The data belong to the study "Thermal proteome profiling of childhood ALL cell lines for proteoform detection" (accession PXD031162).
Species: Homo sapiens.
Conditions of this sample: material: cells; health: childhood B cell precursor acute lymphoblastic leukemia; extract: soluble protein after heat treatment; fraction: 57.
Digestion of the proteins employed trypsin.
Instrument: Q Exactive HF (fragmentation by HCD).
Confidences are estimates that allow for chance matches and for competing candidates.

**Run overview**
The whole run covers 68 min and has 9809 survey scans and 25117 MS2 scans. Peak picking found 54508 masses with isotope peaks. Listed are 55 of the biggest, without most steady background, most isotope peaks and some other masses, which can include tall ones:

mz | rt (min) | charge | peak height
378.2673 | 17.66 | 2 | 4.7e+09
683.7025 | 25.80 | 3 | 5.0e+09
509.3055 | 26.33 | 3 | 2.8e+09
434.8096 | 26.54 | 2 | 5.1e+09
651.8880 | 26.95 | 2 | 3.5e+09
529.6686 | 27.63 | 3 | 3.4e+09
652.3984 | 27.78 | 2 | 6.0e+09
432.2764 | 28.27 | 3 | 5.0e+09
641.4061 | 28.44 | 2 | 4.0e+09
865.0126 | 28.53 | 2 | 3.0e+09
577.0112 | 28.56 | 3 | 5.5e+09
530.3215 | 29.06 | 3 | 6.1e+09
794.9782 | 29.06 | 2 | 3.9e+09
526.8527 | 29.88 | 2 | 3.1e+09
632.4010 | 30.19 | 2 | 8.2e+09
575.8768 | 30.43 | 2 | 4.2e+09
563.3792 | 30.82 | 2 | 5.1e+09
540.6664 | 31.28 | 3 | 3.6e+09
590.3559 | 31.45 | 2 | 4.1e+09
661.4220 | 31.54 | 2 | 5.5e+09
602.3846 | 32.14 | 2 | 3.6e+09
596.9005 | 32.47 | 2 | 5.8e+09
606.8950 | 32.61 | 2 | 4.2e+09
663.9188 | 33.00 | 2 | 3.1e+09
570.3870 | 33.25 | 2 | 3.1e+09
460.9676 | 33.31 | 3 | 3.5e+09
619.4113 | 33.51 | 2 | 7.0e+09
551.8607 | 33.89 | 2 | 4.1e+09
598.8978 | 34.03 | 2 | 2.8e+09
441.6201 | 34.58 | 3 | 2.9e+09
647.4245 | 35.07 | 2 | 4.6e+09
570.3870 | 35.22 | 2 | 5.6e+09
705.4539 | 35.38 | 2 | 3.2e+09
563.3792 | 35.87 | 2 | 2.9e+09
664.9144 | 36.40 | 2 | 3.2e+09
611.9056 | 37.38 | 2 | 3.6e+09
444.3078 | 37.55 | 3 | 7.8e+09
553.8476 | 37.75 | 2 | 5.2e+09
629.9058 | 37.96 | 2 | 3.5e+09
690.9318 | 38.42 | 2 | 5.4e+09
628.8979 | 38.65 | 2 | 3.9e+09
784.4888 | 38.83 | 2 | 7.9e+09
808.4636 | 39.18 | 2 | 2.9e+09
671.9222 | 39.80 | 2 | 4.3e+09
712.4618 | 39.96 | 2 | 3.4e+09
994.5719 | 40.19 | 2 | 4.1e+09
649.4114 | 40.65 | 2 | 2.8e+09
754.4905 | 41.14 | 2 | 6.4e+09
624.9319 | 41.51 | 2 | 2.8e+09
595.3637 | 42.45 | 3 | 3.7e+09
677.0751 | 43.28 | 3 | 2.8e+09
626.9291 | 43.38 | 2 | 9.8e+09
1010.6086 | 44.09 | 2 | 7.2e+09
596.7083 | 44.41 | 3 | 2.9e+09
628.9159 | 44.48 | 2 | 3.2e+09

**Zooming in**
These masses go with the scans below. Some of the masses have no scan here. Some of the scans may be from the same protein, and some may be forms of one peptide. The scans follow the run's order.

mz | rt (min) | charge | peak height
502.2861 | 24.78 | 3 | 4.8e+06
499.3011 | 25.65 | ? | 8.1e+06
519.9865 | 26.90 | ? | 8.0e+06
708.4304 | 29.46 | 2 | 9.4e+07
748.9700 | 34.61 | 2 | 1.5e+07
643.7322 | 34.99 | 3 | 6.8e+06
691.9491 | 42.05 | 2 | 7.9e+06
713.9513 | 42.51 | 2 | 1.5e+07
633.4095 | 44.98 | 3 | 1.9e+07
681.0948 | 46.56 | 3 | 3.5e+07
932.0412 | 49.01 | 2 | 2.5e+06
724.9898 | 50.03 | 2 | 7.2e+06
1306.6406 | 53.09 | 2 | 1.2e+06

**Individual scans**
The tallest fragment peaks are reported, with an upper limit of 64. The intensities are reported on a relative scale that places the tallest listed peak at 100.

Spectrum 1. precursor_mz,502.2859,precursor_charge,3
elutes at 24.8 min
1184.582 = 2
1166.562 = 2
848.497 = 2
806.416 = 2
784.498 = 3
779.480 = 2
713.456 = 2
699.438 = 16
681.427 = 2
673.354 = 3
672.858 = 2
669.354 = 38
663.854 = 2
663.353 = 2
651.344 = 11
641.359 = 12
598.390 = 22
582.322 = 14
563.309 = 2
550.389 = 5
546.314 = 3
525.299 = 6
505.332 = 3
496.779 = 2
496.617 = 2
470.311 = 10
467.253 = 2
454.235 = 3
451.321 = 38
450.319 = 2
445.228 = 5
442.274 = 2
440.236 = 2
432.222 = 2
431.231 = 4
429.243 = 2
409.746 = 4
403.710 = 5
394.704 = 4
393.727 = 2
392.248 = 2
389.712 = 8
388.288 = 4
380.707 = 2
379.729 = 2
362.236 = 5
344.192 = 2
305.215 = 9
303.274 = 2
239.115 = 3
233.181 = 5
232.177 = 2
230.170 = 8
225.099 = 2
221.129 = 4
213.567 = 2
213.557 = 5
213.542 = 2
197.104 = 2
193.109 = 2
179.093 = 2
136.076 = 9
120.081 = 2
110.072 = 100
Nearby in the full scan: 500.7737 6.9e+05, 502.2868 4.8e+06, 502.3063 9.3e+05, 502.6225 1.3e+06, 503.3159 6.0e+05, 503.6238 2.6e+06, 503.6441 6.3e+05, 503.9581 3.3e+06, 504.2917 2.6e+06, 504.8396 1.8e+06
First choice: (+304.21)-GYGSHTFK(+304.21) (0.99)
Source protein: Catalase (CAT, P04040)
Peak assignments: {"110.07": "Imm-H", "120.08": "Imm-F", "136.08": "Imm-Y", "197.10": "internal-SH-CO", "225.10": "internal-SH", "239.12": "internal-HT", "305.22": "cleaved tag", "362.24": "b1", "394.70": "b5-H2O²⁺", "403.71": "b5²⁺", "409.75": "y4-H2O²⁺", "445.23": "b6-H2O²⁺", "451.32": "y1", "454.24": "b6²⁺", "525.30": "b2", "563.31": "y7-H2O²⁺", "582.32": "b3", "598.39": "y2", "641.36": "a4", "651.34": "b4-H2O", "669.35": "b4", "681.43": "y3-H2O", "699.44": "y3", "806.42": "b5"}

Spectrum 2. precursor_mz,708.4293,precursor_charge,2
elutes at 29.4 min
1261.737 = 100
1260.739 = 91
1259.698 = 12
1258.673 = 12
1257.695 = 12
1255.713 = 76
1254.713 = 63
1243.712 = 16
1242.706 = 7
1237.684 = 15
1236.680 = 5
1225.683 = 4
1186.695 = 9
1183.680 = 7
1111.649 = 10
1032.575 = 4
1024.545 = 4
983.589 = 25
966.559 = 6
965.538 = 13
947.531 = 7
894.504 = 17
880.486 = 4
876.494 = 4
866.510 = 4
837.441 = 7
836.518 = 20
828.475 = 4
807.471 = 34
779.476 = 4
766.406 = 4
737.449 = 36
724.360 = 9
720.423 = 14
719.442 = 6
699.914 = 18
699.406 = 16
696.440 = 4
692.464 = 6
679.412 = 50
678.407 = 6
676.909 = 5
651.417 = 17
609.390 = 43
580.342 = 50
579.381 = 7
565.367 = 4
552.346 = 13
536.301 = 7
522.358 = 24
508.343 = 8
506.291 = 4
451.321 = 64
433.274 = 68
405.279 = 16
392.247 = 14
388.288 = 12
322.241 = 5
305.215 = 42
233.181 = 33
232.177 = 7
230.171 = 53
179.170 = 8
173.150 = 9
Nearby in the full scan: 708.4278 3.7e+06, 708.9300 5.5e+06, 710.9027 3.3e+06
First choice: (+304.21)-QFVQSAK(+304.21) (0.99)
Source protein: Talin-1 (TLN1, Q9Y490)
Peak assignments: {"305.22": "cleaved tag", "405.28": "a1", "433.27": "b1", "451.32": "y1", "522.36": "y2", "552.35": "a2", "580.34": "b2", "609.39": "y3", "651.42": "a3", "679.41": "b3", "699.91": "precursor-NH3²⁺", "719.44": "y4-H2O", "720.42": "y4-NH3", "737.45": "y4", "779.48": "a4", "807.47": "b4", "836.52": "y5", "866.51": "a5", "876.49": "b5-H2O", "894.50": "b5", "947.53": "b6-H2O", "965.54": "b6", "966.56": "y6-NH3", "983.59": "y6"}

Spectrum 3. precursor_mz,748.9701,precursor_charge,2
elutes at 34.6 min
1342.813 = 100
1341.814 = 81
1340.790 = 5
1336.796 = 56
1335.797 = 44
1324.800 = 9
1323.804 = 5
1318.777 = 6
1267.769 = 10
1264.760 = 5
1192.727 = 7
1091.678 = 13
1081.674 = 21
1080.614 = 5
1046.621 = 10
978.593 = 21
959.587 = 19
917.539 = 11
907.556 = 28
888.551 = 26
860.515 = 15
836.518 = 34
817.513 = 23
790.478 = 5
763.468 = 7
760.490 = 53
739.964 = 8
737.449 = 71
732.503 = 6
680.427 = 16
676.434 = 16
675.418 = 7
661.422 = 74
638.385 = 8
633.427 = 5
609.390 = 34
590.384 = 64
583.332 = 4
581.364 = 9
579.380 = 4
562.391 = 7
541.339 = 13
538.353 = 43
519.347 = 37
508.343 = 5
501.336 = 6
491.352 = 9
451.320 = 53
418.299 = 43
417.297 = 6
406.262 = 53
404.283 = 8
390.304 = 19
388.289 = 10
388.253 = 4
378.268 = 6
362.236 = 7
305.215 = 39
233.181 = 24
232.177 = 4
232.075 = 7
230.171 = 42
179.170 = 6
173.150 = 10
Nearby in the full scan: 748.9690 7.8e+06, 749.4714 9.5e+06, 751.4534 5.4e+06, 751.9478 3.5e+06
First choice: (+304.21)-TLAAVGAASK(+304.21) (0.99)
Source protein: Talin-1 (TLN1, Q9Y490)
Peak assignments: {"305.22": "cleaved tag", "378.27": "a1", "406.26": "b1", "451.32": "y1", "491.35": "a2", "501.34": "b2-H2O", "519.35": "b2", "538.35": "y2", "562.39": "a3", "590.38": "b3", "609.39": "y3", "633.43": "a4", "661.42": "b4", "680.43": "y4", "737.45": "y5", "739.96": "precursor-H2O²⁺", "760.49": "b5", "817.51": "b6", "836.52": "y6", "888.55": "b7", "907.56": "y7", "959.59": "b8", "978.59": "y8", "1046.62": "b9", "1091.68": "y9"}

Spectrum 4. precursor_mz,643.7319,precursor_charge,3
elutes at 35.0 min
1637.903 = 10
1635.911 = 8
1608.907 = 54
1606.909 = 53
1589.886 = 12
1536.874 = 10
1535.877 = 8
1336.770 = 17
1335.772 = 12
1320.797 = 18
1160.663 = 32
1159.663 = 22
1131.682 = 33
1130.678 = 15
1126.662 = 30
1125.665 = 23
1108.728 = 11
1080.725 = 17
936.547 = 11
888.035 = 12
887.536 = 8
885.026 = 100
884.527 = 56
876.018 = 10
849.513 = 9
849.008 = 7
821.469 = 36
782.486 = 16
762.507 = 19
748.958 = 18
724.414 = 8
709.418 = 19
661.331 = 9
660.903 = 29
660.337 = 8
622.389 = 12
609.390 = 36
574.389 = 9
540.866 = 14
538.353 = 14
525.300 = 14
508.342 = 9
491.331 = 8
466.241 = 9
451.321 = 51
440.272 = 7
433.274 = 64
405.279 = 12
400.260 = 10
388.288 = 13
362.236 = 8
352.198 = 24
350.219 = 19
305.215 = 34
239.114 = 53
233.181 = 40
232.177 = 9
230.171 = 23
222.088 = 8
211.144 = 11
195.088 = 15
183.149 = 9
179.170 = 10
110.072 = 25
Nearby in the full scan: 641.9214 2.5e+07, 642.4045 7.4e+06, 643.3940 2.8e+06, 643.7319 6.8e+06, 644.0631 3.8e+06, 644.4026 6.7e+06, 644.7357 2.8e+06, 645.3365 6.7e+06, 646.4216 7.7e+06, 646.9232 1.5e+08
First choice: (+304.21)-QPLRPLVPDASK(+304.21) (0.99)
Source protein: PDZ and LIM domain protein 7 (PDLIM7, Q9NR12)
Peak assignments: {"305.22": "cleaved tag", "400.26": "b4²⁺", "405.28": "a1", "433.27": "b1", "440.27": "b5-NH3²⁺", "451.32": "y1", "538.35": "y2", "609.39": "y3", "660.90": "b9²⁺", "724.41": "y4", "748.96": "y11²⁺", "782.49": "b4-NH3", "821.47": "y5", "1080.73": "a7", "1108.73": "b7", "1130.68": "y8", "1320.80": "b9"}

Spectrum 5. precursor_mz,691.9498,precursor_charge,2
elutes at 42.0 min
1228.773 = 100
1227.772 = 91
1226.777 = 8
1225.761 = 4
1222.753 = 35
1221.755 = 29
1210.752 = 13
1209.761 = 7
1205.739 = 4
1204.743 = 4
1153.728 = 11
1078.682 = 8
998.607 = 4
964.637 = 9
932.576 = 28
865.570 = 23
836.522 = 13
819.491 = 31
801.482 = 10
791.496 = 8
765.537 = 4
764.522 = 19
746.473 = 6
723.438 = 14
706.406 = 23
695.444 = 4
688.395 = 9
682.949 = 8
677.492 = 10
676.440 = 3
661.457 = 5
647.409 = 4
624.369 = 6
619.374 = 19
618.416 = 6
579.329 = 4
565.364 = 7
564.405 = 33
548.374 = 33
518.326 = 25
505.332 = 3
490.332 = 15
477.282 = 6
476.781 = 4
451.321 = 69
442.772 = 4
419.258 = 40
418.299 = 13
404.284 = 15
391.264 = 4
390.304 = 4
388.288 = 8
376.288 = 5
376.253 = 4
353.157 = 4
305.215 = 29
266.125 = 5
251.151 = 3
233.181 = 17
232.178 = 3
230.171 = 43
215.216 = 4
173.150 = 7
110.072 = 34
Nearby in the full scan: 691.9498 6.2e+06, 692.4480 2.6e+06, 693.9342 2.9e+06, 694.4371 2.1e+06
First choice: (+304.21)-NVTSLLK(+304.21) (0.99)
Source protein: Talin-1 (TLN1, Q9Y490) (or a close relative)
Peak assignments: {"305.22": "cleaved tag", "391.26": "a1", "419.26": "b1", "451.32": "y1", "490.33": "a2", "518.33": "b2", "564.41": "y2", "619.37": "b3", "677.49": "y3", "682.95": "precursor-H2O²⁺", "688.40": "b4-H2O", "706.41": "b4", "764.52": "y4", "791.50": "a5", "801.48": "b5-H2O", "819.49": "b5", "865.57": "y5", "932.58": "b6", "964.64": "y6"}

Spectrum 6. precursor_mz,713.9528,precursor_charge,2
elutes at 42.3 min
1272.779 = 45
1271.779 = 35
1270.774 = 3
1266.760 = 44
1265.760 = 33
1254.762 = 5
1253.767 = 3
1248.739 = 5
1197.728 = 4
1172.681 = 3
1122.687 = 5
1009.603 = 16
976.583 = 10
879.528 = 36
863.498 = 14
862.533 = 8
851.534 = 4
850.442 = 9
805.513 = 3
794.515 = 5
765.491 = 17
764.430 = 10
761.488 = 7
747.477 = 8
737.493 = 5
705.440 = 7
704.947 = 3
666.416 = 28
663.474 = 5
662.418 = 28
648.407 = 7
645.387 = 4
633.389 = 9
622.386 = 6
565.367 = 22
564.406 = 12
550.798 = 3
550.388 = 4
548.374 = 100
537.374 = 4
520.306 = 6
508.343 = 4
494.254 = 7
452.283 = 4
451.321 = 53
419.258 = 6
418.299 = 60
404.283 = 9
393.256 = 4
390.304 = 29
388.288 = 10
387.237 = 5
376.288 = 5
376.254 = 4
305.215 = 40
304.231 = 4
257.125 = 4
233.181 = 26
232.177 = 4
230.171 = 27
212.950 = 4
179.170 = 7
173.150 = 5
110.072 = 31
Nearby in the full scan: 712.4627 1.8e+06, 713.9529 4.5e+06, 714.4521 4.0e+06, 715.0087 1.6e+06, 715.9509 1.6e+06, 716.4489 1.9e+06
First choice: (+304.21)-IFTVNPK(+304.21) (0.99)
Source protein: Phosphatidate phosphatase LPIN1 (LPIN1, Q14693) (or a close relative)
Peak assignments: {"305.22": "cleaved tag", "390.30": "a1", "418.30": "b1", "451.32": "y1", "537.37": "a2", "548.37": "y2", "565.37": "b2", "645.39": "y3-NH3", "648.41": "b3-H2O", "662.42": "y3", "666.42": "b3", "704.95": "precursor-H2O²⁺", "705.44": "precursor-NH3²⁺", "737.49": "a4", "747.48": "b4-H2O", "761.49": "y4", "765.49": "b4", "851.53": "a5", "862.53": "y5", "879.53": "b5", "976.58": "b6", "1009.60": "y6"}

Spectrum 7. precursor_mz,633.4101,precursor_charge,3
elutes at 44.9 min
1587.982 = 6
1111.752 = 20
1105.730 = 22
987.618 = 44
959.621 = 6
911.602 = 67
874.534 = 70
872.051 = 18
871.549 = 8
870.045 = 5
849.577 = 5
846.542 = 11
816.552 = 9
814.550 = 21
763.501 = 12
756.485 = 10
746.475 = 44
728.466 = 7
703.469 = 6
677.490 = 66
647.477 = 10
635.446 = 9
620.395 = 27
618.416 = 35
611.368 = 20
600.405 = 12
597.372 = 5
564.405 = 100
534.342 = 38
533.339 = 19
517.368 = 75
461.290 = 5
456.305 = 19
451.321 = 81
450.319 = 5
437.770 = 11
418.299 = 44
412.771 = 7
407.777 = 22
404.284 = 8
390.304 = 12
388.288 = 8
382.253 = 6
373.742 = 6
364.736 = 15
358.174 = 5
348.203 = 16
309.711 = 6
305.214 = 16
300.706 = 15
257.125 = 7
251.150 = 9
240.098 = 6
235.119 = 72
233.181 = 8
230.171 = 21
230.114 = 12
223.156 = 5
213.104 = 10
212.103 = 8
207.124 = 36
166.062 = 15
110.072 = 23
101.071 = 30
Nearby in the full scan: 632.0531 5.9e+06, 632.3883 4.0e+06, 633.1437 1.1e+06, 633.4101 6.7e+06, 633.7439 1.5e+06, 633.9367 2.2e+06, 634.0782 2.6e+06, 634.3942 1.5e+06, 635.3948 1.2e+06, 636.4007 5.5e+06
First choice: (+304.21)-LVTQQLPHLLK(+304.21) (0.99)
Source protein: Protein S100-A13 (S100A13, Q99584)
Peak assignments: {"101.07": "Imm-Q", "110.07": "Imm-H", "207.12": "internal-PH-CO", "212.10": "internal-TQ-H2O", "223.16": "internal-HL-CO", "230.11": "internal-TQ", "235.12": "internal-PH", "251.15": "internal-HL", "257.13": "internal-QQ", "305.21": "cleaved tag", "348.20": "internal-LPH", "358.17": "internal-TQQ", "390.30": "a1", "407.78": "y4²⁺", "418.30": "b1", "451.32": "y1", "456.31": "y5²⁺", "461.29": "y9³⁺", "517.37": "b2", "564.41": "y2", "600.41": "b3-H2O", "611.37": "b8²⁺", "618.42": "b3", "677.49": "y3", "728.47": "b4-H2O", "746.48": "b4", "814.55": "y4", "846.54": "a5", "874.53": "b5", "911.60": "y5", "959.62": "a6", "987.62": "b6"}

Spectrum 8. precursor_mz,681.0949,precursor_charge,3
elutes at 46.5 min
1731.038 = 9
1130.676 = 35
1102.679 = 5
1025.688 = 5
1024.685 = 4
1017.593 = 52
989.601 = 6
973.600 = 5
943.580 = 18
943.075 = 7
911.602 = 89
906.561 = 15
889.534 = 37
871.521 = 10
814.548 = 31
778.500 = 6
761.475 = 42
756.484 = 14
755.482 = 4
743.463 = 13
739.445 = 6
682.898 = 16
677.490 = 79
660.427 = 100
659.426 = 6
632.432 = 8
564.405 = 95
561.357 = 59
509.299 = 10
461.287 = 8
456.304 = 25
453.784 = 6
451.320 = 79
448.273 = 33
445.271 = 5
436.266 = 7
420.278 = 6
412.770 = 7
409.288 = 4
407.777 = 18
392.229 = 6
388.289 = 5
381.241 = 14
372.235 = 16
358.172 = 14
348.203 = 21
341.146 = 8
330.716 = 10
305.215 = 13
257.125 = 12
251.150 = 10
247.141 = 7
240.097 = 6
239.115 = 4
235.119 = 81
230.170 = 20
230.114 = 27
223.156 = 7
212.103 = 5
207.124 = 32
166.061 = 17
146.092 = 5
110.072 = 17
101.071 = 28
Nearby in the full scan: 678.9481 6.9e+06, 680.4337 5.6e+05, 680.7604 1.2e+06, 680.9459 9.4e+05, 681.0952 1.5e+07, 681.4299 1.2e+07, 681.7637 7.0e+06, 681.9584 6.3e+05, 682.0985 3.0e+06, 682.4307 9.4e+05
Against scan 7, the neutral mass is about 143.05 Da heavier. The peaks in common include scan 7's y1, y2, y3, y4, y4²⁺, y5, y5²⁺ and y9³⁺. Moved by the same mass: that scan's b1 to 561.36 (b2 here), b2 to 660.43 (b3 here), b3 to 761.48 (b4 here), b4 to 889.53 (b5 here), b5 to 1017.59 (b6 here).
First choice: (+304.21)-E(+14.02)LVTQQLPHLLK(+304.21) (0.90)
Source protein: Protein S100-A13 (S100A13, Q99584)
Peak assignments: {"101.07": "Imm-Q", "110.07": "Imm-H", "207.12": "internal-PH-CO", "212.10": "internal-TQ-H2O", "223.16": "internal-HL-CO", "230.11": "internal-TQ", "235.12": "internal-PH", "251.15": "internal-HL", "257.13": "internal-QQ", "305.22": "cleaved tag", "348.20": "internal-LPH", "358.17": "internal-TQQ", "407.78": "y4²⁺", "420.28": "a1", "448.27": "b1", "451.32": "y1", "456.30": "y5²⁺", "461.29": "y9³⁺", "561.36": "b2", "564.41": "y2", "632.43": "a3", "660.43": "b3", "677.49": "y3", "682.90": "b9²⁺", "739.45": "b10²⁺", "743.46": "b4-H2O", "761.48": "b4", "814.55": "y4", "871.52": "b5-H2O", "889.53": "b5", "911.60": "y5", "989.60": "a6", "1017.59": "b6", "1024.69": "y6", "1025.69": "y6 isotope", "1102.68": "a7", "1130.68": "b7"}

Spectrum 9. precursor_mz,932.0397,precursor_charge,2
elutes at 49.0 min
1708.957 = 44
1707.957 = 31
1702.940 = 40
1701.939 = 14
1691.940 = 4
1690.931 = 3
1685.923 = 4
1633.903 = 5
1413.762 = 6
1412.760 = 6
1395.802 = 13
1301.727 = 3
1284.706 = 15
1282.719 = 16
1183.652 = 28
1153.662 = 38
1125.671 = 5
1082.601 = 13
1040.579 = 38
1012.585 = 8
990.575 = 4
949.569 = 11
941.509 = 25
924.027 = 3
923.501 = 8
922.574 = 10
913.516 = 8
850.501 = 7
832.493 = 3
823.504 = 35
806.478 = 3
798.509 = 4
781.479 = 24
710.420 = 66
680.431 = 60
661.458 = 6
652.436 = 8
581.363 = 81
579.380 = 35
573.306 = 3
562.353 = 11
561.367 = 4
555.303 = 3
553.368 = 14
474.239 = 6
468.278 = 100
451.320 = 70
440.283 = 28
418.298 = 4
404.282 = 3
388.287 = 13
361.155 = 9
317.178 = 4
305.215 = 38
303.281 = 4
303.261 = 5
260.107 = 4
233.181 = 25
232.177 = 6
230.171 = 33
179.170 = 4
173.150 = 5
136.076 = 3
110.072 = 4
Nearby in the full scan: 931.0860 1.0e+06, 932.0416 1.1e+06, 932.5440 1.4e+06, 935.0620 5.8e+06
First choice: (+304.21)-YIVTC(+57.02)VIMQK(+304.21) (0.99)
Source protein: Dynein light chain Tctex-type 1 (DYNLT1, P63172)
Peak assignments: {"136.08": "Imm-Y", "260.11": "internal-C(+57.02)V", "305.22": "cleaved tag", "361.16": "internal-VTC(+57.02)", "440.28": "a1", "451.32": "y1", "468.28": "b1", "474.24": "internal-IVTC(+57.02)", "553.37": "a2", "561.37": "y2-H2O", "562.35": "y2-NH3", "579.38": "y2", "581.36": "b2", "652.44": "a3", "680.43": "b3", "710.42": "y3", "781.48": "b4", "806.48": "y4-NH3", "823.50": "y4", "913.52": "a5", "922.57": "y5", "923.50": "b5-H2O", "941.51": "b5", "1012.59": "a6", "1040.58": "b6", "1082.60": "y6", "1125.67": "a7", "1153.66": "b7", "1183.65": "y7", "1282.72": "y8", "1284.71": "b8", "1395.80": "y9", "1412.76": "b9", "1413.76": "b9 isotope"}

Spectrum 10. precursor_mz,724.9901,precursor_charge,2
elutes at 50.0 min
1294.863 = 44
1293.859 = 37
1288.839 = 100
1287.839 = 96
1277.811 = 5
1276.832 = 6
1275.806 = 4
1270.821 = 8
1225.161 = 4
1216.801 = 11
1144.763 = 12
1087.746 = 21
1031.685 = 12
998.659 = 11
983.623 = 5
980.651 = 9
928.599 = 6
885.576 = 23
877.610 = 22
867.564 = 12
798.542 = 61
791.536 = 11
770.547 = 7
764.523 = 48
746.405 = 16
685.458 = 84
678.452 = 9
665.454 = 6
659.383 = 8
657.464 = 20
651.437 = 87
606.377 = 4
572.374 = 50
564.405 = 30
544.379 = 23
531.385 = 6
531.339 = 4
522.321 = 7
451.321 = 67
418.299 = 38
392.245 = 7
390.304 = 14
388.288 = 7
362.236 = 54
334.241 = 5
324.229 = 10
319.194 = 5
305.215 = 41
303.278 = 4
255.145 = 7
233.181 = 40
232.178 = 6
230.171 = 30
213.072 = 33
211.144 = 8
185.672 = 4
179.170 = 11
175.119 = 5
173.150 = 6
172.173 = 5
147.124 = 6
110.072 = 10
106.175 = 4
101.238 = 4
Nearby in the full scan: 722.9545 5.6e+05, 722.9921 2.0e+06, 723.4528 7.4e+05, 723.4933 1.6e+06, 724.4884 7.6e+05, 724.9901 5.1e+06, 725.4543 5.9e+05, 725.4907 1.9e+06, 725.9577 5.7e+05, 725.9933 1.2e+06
First choice: (+304.21)-IPGLVTLK(+304.21) (0.98)
Source protein: Protein TASOR (TASOR, Q9UK61)
Peak assignments: {"305.22": "cleaved tag", "390.30": "a1", "418.30": "b1", "451.32": "y1", "544.38": "a3", "564.41": "y2", "572.37": "b3", "657.46": "a4", "665.45": "y3", "685.46": "b4", "764.52": "y4", "867.56": "b6-H2O", "877.61": "y5", "885.58": "b6", "980.65": "b7-H2O", "998.66": "b7", "1031.69": "y7"}

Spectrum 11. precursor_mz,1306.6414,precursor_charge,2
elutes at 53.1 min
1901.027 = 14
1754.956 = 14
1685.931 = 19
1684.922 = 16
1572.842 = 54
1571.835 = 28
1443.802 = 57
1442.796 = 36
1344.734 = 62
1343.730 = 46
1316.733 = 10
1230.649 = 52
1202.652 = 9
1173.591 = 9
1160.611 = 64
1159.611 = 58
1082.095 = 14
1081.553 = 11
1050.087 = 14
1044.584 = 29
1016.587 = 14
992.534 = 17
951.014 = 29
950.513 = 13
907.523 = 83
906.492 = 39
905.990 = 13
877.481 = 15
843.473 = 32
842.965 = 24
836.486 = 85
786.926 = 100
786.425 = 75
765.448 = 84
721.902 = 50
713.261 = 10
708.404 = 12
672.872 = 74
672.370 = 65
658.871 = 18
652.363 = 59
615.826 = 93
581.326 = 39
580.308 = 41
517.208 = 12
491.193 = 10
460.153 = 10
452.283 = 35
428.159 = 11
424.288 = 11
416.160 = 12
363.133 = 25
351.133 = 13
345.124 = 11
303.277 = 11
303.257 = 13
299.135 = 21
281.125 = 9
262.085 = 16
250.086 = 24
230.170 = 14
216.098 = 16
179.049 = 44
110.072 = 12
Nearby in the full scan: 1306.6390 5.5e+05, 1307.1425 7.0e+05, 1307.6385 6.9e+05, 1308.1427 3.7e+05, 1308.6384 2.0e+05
First choice: (+304.21)-FEALAAHDALVELSGAM(+15.99)NTTAC(+57.02) (0.99)
Source protein: Fumarate hydratase, mitochondrial (FH, P07954)
Peak assignments: {"110.07": "Imm-H", "179.05": "y1", "216.10": "internal-NT", "250.09": "y2", "262.09": "internal-M(+15.99)N", "345.12": "internal-M(+15.99)NT-H2O", "351.13": "y3", "363.13": "internal-M(+15.99)NT", "424.29": "a1", "452.28": "b1", "581.33": "b2", "652.36": "b3", "713.26": "y6", "721.90": "b11²⁺", "765.45": "b4", "786.43": "b12²⁺", "786.93": "b12²⁺ isotope", "836.49": "b5", "842.97": "b13²⁺", "843.47": "b13²⁺ isotope", "877.48": "b14-H2O²⁺", "905.99": "b15-H2O²⁺", "907.52": "b6", "950.51": "b16²⁺", "951.01": "b16²⁺ isotope", "1016.59": "a7", "1044.58": "b7", "1159.61": "b8", "1160.61": "b8 isotope", "1173.59": "b20-NH3²⁺", "1202.65": "a9", "1230.65": "b9", "1343.73": "b10", "1344.73": "b10 isotope", "1442.80": "b11", "1443.80": "b11 isotope", "1571.84": "b12", "1684.92": "b13", "1685.93": "b13 isotope"}

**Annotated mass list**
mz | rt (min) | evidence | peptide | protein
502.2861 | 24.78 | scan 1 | (+304.21)-GYGSHTFK(+304.21) | CAT
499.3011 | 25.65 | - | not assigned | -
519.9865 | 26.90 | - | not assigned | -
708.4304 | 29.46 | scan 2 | (+304.21)-QFVQSAK(+304.21) | TLN1
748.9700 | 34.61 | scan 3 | (+304.21)-TLAAVGAASK(+304.21) | TLN1
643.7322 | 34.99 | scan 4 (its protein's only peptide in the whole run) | (+304.21)-QPLRPLVPDASK(+304.21) | PDLIM7 (rests on one peptide)
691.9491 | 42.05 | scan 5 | (+304.21)-NVTSLLK(+304.21) | TLN1 (or a close relative)
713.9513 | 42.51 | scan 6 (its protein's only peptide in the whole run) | (+304.21)-IFTVNPK(+304.21) | LPIN1 (or a close relative) (rests on one peptide)
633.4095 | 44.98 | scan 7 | (+304.21)-LVTQQLPHLLK(+304.21) | S100A13
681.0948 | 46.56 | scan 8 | (+304.21)-E(+14.02)LVTQQLPHLLK(+304.21) | S100A13
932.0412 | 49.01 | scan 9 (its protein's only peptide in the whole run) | (+304.21)-YIVTC(+57.02)VIMQK(+304.21) | DYNLT1 (rests on one peptide)
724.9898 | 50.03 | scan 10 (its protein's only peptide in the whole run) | (+304.21)-IPGLVTLK(+304.21) | TASOR (rests on one peptide)
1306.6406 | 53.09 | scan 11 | (+304.21)-FEALAAHDALVELSGAM(+15.99)NTTAC(+57.02) | FH

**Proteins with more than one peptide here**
- Scans 2, 3 and 5: 3 peptides of Talin-1 (TLN1, Q9Y490). These scans cover residues 1524-1530, 1742-1751 and 2124-2130 of its 2541 residues. 1 of the peptides could also come from a close relative.
- Scans 7 and 8: 2 peptides of Protein S100-A13 (S100A13, Q99584). These scans cover residues 40-51 of its 98 residues.